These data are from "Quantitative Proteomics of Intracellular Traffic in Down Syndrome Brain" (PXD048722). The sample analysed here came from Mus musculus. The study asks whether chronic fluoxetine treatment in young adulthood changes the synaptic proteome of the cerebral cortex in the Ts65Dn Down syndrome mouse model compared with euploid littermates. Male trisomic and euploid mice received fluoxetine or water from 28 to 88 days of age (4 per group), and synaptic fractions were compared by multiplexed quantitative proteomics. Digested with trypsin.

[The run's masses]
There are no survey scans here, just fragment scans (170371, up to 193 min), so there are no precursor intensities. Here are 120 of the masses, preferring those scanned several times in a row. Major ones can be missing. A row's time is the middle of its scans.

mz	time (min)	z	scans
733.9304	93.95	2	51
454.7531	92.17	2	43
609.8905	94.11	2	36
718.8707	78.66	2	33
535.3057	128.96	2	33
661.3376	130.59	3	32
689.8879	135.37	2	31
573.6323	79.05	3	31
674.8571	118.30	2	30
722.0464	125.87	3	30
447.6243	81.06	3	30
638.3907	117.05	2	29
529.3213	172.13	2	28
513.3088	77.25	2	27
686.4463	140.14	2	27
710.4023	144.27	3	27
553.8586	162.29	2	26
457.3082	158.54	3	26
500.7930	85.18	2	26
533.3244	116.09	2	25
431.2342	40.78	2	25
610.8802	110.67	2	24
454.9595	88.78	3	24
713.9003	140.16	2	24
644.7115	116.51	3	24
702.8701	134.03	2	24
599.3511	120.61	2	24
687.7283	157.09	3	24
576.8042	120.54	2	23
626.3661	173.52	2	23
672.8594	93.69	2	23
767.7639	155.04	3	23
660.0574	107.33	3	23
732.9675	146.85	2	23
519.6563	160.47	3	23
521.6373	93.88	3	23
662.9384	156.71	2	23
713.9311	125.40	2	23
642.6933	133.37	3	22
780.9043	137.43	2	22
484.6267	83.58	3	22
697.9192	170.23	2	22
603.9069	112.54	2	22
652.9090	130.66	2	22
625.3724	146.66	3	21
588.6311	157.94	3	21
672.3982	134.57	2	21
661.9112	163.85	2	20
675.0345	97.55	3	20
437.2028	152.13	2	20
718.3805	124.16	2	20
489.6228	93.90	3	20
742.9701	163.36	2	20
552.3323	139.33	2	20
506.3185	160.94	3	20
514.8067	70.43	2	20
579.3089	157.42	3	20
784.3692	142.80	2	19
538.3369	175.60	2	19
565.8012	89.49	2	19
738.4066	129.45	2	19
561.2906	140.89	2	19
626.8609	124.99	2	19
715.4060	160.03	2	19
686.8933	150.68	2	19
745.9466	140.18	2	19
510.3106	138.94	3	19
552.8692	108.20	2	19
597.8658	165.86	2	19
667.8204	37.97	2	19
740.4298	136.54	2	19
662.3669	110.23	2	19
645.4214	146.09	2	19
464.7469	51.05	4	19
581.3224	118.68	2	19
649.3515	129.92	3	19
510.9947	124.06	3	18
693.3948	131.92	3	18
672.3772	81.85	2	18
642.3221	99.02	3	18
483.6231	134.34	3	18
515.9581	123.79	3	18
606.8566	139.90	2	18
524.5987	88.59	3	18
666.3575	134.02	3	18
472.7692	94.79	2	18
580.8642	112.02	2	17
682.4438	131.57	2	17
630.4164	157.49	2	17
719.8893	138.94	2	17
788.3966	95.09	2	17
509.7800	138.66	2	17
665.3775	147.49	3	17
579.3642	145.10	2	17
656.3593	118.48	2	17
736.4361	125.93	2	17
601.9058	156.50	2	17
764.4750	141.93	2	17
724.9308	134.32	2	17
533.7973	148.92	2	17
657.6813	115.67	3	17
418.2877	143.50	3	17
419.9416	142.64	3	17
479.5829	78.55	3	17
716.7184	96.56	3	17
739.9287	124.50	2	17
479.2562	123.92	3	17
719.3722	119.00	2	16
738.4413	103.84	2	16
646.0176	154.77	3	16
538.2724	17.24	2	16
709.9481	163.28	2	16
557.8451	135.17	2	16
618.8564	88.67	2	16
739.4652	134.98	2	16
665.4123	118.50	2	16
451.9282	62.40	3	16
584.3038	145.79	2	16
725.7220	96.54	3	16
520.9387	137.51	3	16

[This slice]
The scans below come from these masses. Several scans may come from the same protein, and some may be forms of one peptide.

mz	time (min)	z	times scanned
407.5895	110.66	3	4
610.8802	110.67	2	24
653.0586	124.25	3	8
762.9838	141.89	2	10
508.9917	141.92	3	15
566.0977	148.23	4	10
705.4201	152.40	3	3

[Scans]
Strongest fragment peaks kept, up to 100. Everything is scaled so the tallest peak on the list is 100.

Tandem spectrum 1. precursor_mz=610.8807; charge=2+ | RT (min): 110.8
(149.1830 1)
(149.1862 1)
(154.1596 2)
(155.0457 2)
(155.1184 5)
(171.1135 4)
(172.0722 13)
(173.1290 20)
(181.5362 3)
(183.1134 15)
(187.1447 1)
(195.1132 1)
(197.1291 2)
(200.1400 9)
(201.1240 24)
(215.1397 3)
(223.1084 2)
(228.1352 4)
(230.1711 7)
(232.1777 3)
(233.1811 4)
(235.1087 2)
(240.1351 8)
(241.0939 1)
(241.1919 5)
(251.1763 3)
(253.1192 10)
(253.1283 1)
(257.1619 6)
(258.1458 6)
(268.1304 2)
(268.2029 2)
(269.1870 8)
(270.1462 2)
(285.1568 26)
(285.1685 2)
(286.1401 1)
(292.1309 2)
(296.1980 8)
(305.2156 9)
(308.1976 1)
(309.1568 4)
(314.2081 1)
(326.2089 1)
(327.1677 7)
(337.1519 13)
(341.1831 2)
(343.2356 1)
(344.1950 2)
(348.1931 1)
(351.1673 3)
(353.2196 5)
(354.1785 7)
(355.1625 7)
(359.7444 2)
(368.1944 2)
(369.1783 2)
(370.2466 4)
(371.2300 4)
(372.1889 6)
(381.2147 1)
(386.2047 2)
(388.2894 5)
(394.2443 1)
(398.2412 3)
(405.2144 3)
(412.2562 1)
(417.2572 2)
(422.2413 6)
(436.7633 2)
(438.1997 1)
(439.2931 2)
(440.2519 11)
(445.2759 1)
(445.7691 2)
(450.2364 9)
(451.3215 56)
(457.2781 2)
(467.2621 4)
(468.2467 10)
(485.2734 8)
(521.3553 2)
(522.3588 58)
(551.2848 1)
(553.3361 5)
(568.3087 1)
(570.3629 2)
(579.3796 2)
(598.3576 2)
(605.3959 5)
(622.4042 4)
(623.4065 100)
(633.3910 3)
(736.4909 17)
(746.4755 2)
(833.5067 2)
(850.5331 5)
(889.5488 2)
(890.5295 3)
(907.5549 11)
Peptide candidates:
1. LSIGNITAK[TMTpro] (99%)
From: Adaptin ear-binding coat-associated protein 1 (Necap1, Q9CR95)
What each peak is: 623.41 (y3+) | 522.36 (y2+) | 451.32 (y1+) | 285.16 (internal-IGN) | 201.12 (b2+) | 173.13 (a2+) | 736.49 (y4+) | 183.11 (b2-H2O+) | 172.07 (internal-GN) | 907.55 (y6+) | 468.25 (b5-NH3+) | 200.14 (internal-NI-CO) | 305.22 (intact tag) | 485.27 (b5+) | 296.20 (b3-H2O+) | 240.14 (internal-SIG-H2O) | 258.15 (internal-SIG) | 372.19 (internal-SIGN) | 850.53 (y5+) | 353.22 (b4-H2O+) | 605.40 (y3-H2O+) | 371.23 (b4+) | 228.14 (internal-NI) | 171.11 (internal-IG) | 467.26 (b5-H2O+) | 398.24 (internal-IGNI) | 890.53 (y6-NH3+) | 215.14 (internal-IT) | 598.36 (b6+) | 457.28 (a5+) | 445.77 (y6-NH3++) | 386.20 (internal-GNIT) | 359.74 (y4-H2O++) | 570.36 (a6+) | 197.13 (internal-IT-H2O) | 833.51 (y5-NH3+) | 417.26 (y5-NH3++) | 889.55 (y6-H2O+) | 445.28 (y6-H2O++) | 187.14 (internal-IT-CO) | 343.24 (a4+) | 314.21 (b3+)

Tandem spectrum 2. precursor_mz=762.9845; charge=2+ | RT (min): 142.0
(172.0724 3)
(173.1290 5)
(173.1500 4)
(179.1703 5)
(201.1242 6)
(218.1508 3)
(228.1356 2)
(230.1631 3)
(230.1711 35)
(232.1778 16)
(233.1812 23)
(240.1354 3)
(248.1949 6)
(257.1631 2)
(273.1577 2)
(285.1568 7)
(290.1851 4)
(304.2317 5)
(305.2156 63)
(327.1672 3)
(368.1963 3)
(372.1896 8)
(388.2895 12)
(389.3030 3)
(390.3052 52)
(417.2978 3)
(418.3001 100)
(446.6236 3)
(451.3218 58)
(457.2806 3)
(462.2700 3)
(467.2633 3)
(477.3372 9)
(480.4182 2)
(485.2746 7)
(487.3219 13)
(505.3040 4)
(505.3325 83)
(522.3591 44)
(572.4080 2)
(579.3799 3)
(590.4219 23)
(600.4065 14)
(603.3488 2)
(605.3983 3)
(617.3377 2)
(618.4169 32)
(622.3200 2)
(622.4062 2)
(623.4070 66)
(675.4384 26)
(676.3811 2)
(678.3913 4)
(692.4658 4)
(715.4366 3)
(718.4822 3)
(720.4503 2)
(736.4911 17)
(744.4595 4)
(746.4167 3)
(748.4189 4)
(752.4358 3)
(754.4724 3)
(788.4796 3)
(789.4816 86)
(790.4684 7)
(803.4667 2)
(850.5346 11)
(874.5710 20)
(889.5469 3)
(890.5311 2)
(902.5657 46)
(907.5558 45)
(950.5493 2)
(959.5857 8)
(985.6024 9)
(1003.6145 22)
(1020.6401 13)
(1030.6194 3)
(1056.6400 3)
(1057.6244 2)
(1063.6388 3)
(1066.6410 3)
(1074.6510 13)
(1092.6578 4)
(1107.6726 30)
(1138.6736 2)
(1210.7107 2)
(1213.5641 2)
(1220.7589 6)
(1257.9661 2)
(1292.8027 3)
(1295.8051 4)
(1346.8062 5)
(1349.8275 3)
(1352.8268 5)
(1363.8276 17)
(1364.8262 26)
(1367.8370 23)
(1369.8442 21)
Against scan 1, this peptide measures about 304.21 Da heavier. Shared peaks include scan 1's y1+, y2+, y3+, y4+, y5+ and y6+. Shifted by that mass: that scan's b2+ to 505.33, b3+ to 618.42, b4+ to 675.44, b5+ to 789.48, b6+ to 902.57.
Peptide candidates:
1. [TMTpro]-LSIGNITAK[TMTpro] (99%)
From: Adaptin ear-binding coat-associated protein 1 (Necap1, Q9CR95)
What each peak is: 418.30 (b1+) | 789.48 (b5+) | 505.33 (b2+) | 623.41 (y3+) | 305.22 (intact tag) | 451.32 (y1+) | 390.31 (a1+) | 902.57 (b6+) | 907.56 (y6+) | 522.36 (y2+) | 618.42 (b3+) | 1107.67 (y8+) | 675.44 (b4+) | 590.42 (a3+) | 1003.61 (b7+) | 874.57 (a6+) | 736.49 (y4+) | 600.41 (b3-H2O+) | 1020.64 (y7+) | 1074.65 (b8+) | 487.32 (b2-H2O+) | 850.53 (y5+) | 477.34 (a2+) | 985.60 (b7-H2O+) | 372.19 (internal-SIGN) | 285.16 (internal-IGN) | 201.12 (internal-SI) | 173.13 (internal-SI-CO) | 1056.64 (b8-H2O+) | 754.47 (precursor-NH3++) | 172.07 (internal-GN) | 718.48 (y4-H2O+) | 605.40 (y3-H2O+) | 889.55 (y6-H2O+) | 890.53 (y6-NH3+) | 1057.62 (b8-NH3+) | 228.14 (internal-NI)

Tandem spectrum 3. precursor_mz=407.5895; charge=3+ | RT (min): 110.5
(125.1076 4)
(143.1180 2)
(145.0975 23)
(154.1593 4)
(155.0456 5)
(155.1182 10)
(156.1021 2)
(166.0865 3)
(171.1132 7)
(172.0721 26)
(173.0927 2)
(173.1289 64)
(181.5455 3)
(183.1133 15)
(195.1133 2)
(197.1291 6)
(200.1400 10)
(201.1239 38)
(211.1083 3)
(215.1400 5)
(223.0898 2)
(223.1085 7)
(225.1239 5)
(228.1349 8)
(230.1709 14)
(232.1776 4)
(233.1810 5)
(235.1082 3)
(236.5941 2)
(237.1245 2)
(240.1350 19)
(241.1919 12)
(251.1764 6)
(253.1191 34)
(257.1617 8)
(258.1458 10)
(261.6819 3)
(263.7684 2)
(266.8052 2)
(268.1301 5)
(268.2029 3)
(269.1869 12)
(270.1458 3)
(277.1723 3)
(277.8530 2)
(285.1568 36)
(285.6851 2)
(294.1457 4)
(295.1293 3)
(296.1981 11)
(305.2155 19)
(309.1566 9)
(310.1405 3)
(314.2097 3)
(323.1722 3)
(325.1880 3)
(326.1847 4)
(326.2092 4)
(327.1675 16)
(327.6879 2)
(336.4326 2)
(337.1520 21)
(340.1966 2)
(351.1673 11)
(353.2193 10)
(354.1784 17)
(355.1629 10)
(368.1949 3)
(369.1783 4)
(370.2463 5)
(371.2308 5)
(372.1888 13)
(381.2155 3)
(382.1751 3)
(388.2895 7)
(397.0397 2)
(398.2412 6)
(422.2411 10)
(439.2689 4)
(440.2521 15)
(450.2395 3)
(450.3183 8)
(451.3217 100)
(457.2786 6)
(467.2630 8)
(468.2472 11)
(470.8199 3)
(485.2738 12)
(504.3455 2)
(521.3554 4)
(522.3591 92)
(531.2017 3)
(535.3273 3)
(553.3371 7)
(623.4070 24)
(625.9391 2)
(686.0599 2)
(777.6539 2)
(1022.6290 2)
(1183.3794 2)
The same neutral mass as scan 1, at another charge and at about the same time. Shared peaks include that scan's b2+, b3+, b4+, b5+, y1+, y2+ and y3+.
Peptide candidates:
1. LSIGNITAK[TMTpro] (99%)
From: Adaptin ear-binding coat-associated protein 1 (Necap1, Q9CR95)
What each peak is: 451.32 (y1+) | 522.36 (y2+) | 173.13 (a2+) | 201.12 (b2+) | 285.16 (internal-IGN) | 172.07 (internal-GN) | 623.41 (y3+) | 145.10 (internal-TA-CO) | 240.14 (internal-SIG-H2O) | 305.22 (intact tag) | 183.11 (b2-H2O+) | 372.19 (internal-SIGN) | 485.27 (b5+) | 296.20 (b3-H2O+) | 468.25 (b5-NH3+) | 200.14 (internal-NI-CO) | 353.22 (b4-H2O+) | 258.15 (internal-SIG) | 228.13 (internal-NI) | 467.26 (b5-H2O+) | 171.11 (internal-IG) | 197.13 (internal-IT-H2O) | 398.24 (internal-IGNI) | 457.28 (a5+) | 371.23 (b4+) | 215.14 (internal-IT) | 261.68 (y2++) | 314.21 (b3+) | 143.12 (internal-IG-CO) | 173.09 (internal-TA) | 504.35 (y2-H2O+)

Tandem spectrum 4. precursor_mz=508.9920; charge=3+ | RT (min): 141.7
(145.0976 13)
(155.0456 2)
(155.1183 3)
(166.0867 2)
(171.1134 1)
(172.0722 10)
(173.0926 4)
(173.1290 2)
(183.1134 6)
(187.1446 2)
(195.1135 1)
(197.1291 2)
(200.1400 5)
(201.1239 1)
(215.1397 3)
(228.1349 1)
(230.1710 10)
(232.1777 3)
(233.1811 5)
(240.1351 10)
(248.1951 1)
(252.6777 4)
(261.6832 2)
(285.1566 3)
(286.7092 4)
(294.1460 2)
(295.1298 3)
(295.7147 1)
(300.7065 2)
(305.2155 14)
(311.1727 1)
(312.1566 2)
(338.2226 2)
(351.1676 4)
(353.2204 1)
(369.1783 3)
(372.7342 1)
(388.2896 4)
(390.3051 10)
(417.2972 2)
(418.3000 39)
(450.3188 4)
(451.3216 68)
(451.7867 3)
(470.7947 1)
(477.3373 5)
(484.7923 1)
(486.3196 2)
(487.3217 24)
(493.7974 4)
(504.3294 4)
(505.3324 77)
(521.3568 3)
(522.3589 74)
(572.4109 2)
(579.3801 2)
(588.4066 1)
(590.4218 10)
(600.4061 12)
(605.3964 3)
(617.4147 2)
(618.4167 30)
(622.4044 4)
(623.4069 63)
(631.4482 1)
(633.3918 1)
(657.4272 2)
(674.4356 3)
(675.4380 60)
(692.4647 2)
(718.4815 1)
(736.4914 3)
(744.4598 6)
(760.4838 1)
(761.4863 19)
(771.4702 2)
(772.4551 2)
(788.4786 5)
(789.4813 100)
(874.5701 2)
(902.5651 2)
The same neutral mass as scan 2, at another charge and at about the same time. Recurring here: scan 2's b3+, b4+, b5+, b6+, y1+, y2+, y3+ and y4+.
Peptide candidates:
1. [TMTpro]-LSIGNITAK[TMTpro] (99%)
From: Adaptin ear-binding coat-associated protein 1 (Necap1, Q9CR95)
What each peak is: 789.48 (b5+) | 505.33 (b2+) | 522.36 (y2+) | 451.32 (y1+) | 623.41 (y3+) | 675.44 (b4+) | 418.30 (b1+) | 618.42 (b3+) | 487.32 (b2-H2O+) | 761.49 (a5+) | 305.22 (intact tag) | 145.10 (internal-TA-CO) | 600.41 (b3-H2O+) | 390.31 (a1+) | 172.07 (internal-GN) | 590.42 (a3+) | 183.11 (internal-SI-H2O) | 477.34 (a2+) | 200.14 (internal-NI-CO) | 173.09 (internal-TA) | 605.40 (y3-H2O+) | 215.14 (internal-IT) | 285.16 (internal-IGN) | 736.49 (y4+) | 197.13 (internal-IT-H2O) | 902.57 (b6+) | 187.14 (internal-IT-CO) | 657.43 (b4-H2O+) | 772.46 (b5-NH3+) | 173.13 (internal-SI-CO) | 874.57 (a6+) | 261.68 (y2++) | 771.47 (b5-H2O+) | 171.11 (internal-IG) | 228.13 (internal-NI) | 201.12 (internal-SI) | 718.48 (y4-H2O+)

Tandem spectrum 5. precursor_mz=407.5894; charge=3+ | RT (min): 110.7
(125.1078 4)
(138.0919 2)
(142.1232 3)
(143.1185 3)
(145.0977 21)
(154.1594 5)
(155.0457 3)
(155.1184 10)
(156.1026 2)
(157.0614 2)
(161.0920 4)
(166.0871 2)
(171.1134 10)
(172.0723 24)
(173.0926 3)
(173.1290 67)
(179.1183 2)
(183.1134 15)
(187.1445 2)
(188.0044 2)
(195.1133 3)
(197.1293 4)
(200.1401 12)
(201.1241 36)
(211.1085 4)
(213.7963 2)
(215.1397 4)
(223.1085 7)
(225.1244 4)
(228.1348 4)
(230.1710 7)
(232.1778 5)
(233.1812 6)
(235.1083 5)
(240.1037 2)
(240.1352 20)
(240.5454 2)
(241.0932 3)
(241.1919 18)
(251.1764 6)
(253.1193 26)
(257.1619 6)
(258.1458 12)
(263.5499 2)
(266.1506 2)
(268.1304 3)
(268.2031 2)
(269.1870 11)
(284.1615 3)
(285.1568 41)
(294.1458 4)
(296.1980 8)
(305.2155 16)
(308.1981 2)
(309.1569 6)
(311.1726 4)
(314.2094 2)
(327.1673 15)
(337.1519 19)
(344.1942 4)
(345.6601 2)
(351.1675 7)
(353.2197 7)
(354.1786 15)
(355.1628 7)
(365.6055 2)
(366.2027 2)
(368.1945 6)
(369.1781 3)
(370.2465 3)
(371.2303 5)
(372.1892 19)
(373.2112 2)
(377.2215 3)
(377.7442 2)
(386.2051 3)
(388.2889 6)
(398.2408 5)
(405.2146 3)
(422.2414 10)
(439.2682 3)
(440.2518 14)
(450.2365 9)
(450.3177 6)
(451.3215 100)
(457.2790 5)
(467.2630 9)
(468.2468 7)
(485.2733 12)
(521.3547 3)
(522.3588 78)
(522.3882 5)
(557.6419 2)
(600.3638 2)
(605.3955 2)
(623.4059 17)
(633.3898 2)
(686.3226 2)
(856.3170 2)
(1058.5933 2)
The same precursor as scan 3 and at about the same time. Shared peaks include scan 3's b2+, b3+, b4+, b5+, y1+, y2+ and y3+.
Peptide candidates:
1. LSIGNITAK[TMTpro] (99%)
From: Adaptin ear-binding coat-associated protein 1 (Necap1, Q9CR95)
What each peak is: 451.32 (y1+) | 522.36 (y2+) | 173.13 (a2+) | 285.16 (internal-IGN) | 201.12 (b2+) | 240.14 (internal-SIG-H2O) | 372.19 (internal-SIGN) | 623.41 (y3+) | 305.22 (intact tag) | 183.11 (b2-H2O+) | 258.15 (internal-SIG) | 485.27 (b5+) | 467.26 (b5-H2O+) | 296.20 (b3-H2O+) | 468.25 (b5-NH3+) | 353.22 (b4-H2O+) | 371.23 (b4+) | 457.28 (a5+) | 398.24 (internal-IGNI) | 386.21 (internal-GNIT) | 314.21 (b3+) | 605.40 (y3-H2O+)

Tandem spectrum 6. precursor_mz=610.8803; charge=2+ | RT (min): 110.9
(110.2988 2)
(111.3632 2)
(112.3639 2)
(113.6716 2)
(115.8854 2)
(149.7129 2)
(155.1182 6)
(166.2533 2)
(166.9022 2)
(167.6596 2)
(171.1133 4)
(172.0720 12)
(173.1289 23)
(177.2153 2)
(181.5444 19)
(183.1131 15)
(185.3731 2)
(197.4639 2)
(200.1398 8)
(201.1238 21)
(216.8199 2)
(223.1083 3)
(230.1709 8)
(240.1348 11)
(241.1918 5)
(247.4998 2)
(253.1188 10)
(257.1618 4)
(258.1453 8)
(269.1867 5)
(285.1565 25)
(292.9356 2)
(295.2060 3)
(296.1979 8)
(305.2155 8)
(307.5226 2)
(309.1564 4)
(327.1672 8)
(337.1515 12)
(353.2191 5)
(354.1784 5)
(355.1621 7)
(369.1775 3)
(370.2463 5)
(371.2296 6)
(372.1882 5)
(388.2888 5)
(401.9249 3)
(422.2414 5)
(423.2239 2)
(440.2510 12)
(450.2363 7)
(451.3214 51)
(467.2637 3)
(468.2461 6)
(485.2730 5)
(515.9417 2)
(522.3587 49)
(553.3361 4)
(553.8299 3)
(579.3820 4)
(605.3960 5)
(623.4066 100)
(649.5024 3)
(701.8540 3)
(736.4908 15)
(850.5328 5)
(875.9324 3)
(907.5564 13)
Same neutral mass as scan 5, at another charge and at about the same time. Shared peaks include scan 5's b2+, b4+, b5+, y1+, y2+ and y3+.
Peptide candidates:
1. LSIGNITAK[TMTpro] (99%)
From: Adaptin ear-binding coat-associated protein 1 (Necap1, Q9CR95)
What each peak is: 623.41 (y3+) | 451.32 (y1+) | 522.36 (y2+) | 285.16 (internal-IGN) | 173.13 (a2+) | 201.12 (b2+) | 736.49 (y4+) | 183.11 (b2-H2O+) | 907.56 (y6+) | 172.07 (internal-GN) | 240.13 (internal-SIG-H2O) | 296.20 (b3-H2O+) | 305.22 (intact tag) | 258.15 (internal-SIG) | 371.23 (b4+) | 468.25 (b5-NH3+) | 353.22 (b4-H2O+) | 605.40 (y3-H2O+) | 850.53 (y5+) | 485.27 (b5+) | 372.19 (internal-SIGN) | 171.11 (internal-IG) | 467.26 (b5-H2O+)

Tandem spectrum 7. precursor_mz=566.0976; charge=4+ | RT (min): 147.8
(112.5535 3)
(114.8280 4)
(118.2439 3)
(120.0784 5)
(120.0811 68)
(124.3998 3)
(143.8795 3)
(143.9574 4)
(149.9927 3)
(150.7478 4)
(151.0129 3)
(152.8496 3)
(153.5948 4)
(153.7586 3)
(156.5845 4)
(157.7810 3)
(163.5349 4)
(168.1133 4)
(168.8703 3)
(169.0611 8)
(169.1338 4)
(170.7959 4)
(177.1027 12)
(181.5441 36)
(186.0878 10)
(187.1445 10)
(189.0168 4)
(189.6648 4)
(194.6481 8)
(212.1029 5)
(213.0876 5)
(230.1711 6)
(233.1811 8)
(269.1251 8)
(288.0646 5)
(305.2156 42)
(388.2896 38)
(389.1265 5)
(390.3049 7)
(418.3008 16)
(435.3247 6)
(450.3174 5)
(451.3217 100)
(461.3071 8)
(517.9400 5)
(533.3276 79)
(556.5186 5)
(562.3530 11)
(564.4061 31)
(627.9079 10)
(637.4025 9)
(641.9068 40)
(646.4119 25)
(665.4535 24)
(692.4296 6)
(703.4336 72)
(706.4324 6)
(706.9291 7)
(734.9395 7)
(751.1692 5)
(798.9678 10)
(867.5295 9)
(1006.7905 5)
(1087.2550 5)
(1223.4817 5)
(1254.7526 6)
Peptide candidates:
1. [TMTpro]-LDLGFK[TMTpro]EGQTIK[TMTpro] (99%)
From: Adaptin ear-binding coat-associated protein 1 (Necap1, Q9CR95)
What each peak is: 451.32 (y1+) | 533.33 (b2+) | 703.43 (b4+) | 120.08 (F immonium) | 305.22 (intact tag) | 641.91 (b6++) | 564.41 (y2+) | 646.41 (b3+) | 665.45 (y3+) | 418.30 (b1+) | 562.35 (internal-K[TMTpro]E) | 798.97 (b9++) | 186.09 (internal-GQ) | 637.40 (internal-GFK[TMTpro]) | 706.93 (b7++ 13C) | 734.94 (b8++) | 390.30 (a1+) | 706.43 (b7++)

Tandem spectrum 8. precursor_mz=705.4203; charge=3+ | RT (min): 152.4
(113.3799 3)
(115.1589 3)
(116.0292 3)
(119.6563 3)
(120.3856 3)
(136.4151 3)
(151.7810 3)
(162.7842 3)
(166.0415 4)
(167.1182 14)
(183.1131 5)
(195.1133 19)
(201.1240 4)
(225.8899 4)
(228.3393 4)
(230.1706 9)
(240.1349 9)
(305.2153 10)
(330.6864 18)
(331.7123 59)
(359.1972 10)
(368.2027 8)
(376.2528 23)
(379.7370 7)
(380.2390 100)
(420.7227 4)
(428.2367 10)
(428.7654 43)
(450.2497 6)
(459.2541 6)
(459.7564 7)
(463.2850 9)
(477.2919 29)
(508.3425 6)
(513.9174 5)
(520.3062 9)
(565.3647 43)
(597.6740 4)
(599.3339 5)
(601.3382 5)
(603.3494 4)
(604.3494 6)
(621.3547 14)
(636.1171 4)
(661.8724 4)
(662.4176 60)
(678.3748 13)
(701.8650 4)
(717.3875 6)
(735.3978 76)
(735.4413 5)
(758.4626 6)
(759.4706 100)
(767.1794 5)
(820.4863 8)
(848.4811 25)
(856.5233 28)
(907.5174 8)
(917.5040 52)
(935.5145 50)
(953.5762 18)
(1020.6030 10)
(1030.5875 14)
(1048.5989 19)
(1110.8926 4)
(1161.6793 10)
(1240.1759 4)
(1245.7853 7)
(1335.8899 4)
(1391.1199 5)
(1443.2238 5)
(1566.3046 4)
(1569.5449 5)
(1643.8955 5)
Peptide candidates:
1. [TMTpro]-ASGTGGLSLLPPPPGGK[TMTpro] (99%)
From: Adaptin ear-binding coat-associated protein 1 (Necap1, Q9CR95)
What each peak is: 759.47 (y5+) | 380.24 (y5++) | 735.40 (b6+) | 662.42 (y4+) | 331.71 (y4++) | 917.50 (b8-H2O+) | 935.51 (b8+) | 565.36 (y3+) | 428.77 (y6++) | 477.29 (y7++) | 856.52 (y6+) | 848.48 (b7+) | 376.25 (b1+) | 1048.60 (b9+) | 195.11 (internal-PP) | 953.58 (y7+) | 621.35 (b4+) | 167.12 (internal-PP-CO) | 1030.59 (b9-H2O+) | 678.37 (b5+) | 305.22 (intact tag) | 1161.68 (b10+) | 1020.60 (a9+) | 520.31 (b3+) | 463.29 (b2+) | 820.49 (a7+) | 907.52 (a8+) | 508.34 (y2+) | 717.39 (b6-H2O+) | 183.11 (internal-LS-H2O) | 201.12 (internal-LS) | 603.35 (b4-H2O+)

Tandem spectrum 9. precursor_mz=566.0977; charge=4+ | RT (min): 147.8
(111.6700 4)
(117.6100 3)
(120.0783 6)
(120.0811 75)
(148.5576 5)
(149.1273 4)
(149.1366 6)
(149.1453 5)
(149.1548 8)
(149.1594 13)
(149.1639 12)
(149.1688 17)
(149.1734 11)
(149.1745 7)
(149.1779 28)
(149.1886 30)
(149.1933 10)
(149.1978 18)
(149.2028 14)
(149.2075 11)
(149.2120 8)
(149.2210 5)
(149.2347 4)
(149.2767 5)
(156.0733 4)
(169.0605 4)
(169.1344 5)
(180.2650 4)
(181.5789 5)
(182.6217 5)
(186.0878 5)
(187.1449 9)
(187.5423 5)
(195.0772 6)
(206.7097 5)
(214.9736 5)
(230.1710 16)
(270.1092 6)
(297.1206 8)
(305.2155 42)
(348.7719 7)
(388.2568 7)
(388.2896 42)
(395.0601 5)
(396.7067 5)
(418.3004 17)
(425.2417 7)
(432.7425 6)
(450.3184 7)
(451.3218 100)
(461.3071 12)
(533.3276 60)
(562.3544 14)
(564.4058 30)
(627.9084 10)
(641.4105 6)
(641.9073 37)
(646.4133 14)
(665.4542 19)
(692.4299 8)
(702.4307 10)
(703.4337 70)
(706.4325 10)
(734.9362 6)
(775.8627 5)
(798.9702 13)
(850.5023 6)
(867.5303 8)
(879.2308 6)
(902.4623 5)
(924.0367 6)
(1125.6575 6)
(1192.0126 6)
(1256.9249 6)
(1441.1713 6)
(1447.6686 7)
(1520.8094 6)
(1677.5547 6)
The same precursor as scan 7 and at about the same time. Recurring here: scan 7's b4+, b6++, b7++, b8++, b9++, y1+, y2+ and y3+.
Peptide candidates:
1. [TMTpro]-LDLGFK[TMTpro]EGQTIK[TMTpro] (99%)
From: Adaptin ear-binding coat-associated protein 1 (Necap1, Q9CR95)
What each peak is: 451.32 (y1+) | 120.08 (F immonium) | 703.43 (b4+) | 533.33 (b2+) | 305.22 (intact tag) | 641.91 (b6++) | 564.41 (y2+) | 665.45 (y3+) | 418.30 (b1+) | 562.35 (internal-K[TMTpro]E) | 646.41 (b3+) | 798.97 (b9++) | 706.43 (b7++) | 388.26 (y4-H2O++) | 850.50 (b5+) | 734.94 (b8++) | 186.09 (internal-GQ)

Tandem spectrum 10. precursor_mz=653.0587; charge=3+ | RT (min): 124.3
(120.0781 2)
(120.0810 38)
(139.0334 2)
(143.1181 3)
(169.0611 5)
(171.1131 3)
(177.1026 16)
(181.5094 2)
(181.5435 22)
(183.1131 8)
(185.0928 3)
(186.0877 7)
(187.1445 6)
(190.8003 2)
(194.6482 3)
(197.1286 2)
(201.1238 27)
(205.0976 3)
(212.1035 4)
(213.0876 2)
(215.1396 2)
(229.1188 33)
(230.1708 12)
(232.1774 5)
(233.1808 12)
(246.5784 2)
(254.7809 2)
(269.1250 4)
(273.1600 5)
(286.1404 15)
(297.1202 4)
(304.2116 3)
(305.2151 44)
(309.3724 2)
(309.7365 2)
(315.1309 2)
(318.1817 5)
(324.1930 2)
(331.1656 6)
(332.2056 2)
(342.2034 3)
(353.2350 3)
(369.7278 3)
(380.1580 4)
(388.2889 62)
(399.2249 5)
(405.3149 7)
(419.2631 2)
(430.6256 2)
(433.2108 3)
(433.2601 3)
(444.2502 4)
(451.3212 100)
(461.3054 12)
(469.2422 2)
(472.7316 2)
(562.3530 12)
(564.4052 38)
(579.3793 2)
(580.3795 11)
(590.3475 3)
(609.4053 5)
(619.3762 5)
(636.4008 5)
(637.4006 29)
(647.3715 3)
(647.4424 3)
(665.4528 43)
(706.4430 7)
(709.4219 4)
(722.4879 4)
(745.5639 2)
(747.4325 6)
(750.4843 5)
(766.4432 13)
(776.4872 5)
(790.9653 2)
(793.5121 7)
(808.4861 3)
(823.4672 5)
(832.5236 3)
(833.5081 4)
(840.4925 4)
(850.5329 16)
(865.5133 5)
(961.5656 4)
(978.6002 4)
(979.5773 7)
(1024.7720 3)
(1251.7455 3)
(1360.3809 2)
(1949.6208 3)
Against scan 7, the neutral mass is about 304.21 Da lighter. Shared peaks include scan 7's y1+, y2+ and y3+. Shifted by that mass: scan 7's b2+ to 229.12, b3+ to 342.20, b4+ to 399.22.
Peptide candidates:
1. LDLGFK[TMTpro]EGQTIK[TMTpro] (99%)
From: Adaptin ear-binding coat-associated protein 1 (Necap1, Q9CR95)
What each peak is: 451.32 (y1+) | 305.22 (intact tag) | 665.45 (y3+) | 564.41 (y2+) | 120.08 (F immonium) | 229.12 (b2+) | 637.40 (internal-GFK[TMTpro]) | 201.12 (a2+) | 850.53 (y5+) | 177.10 (internal-GF-CO) | 286.14 (internal-DLG) | 766.44 (internal-GFK[TMTpro]E) | 562.35 (internal-K[TMTpro]E) | 580.38 (internal-FK[TMTpro]) | 979.58 (y6+) | 186.09 (internal-GQ) | 706.44 (y7++) | 793.51 (y4+) | 187.14 (internal-TI-CO) | 747.43 (internal-K[TMTpro]EGQ) | 619.38 (internal-K[TMTpro]EG) | 776.49 (y4-NH3+) | 750.48 (internal-LGFK[TMTpro]) | 318.18 (internal-LGF) | 399.22 (b4+) | 978.60 (b6+) | 833.51 (y5-NH3+) | 709.42 (internal-FK[TMTpro]E) | 961.57 (b6-NH3+) | 297.12 (internal-EGQ-H2O) | 205.10 (internal-GF) | 143.12 (internal-LG-CO) | 647.44 (y3-H2O+) | 808.49 (y9++) | 171.11 (internal-LG) | 342.20 (b3+) | 433.21 (internal-DLGF) | 832.52 (y5-H2O+) | 315.13 (internal-EGQ) | 197.13 (internal-TI-H2O) | 324.19 (b3-H2O+) | 215.14 (internal-TI)

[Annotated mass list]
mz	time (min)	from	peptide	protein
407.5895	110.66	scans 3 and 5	LSIGNITAK[TMTpro]	Necap1
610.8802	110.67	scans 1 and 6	LSIGNITAK[TMTpro]	Necap1
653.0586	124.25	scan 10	LDLGFK[TMTpro]EGQTIK[TMTpro]	Necap1
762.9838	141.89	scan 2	[TMTpro]-LSIGNITAK[TMTpro]	Necap1
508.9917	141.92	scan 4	[TMTpro]-LSIGNITAK[TMTpro]	Necap1
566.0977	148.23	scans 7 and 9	[TMTpro]-LDLGFK[TMTpro]EGQTIK[TMTpro]	Necap1
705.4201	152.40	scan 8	[TMTpro]-ASGTGGLSLLPPPPGGK[TMTpro]	Necap1

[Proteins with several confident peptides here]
- Scans 1, 2, 3, 4, 5, 6, 7, 8, 9 and 10: 3 peptides of Adaptin ear-binding coat-associated protein 1 (Necap1, Q9CR95). These scans cover residues 149-169 and 178-194 of its 275 residues.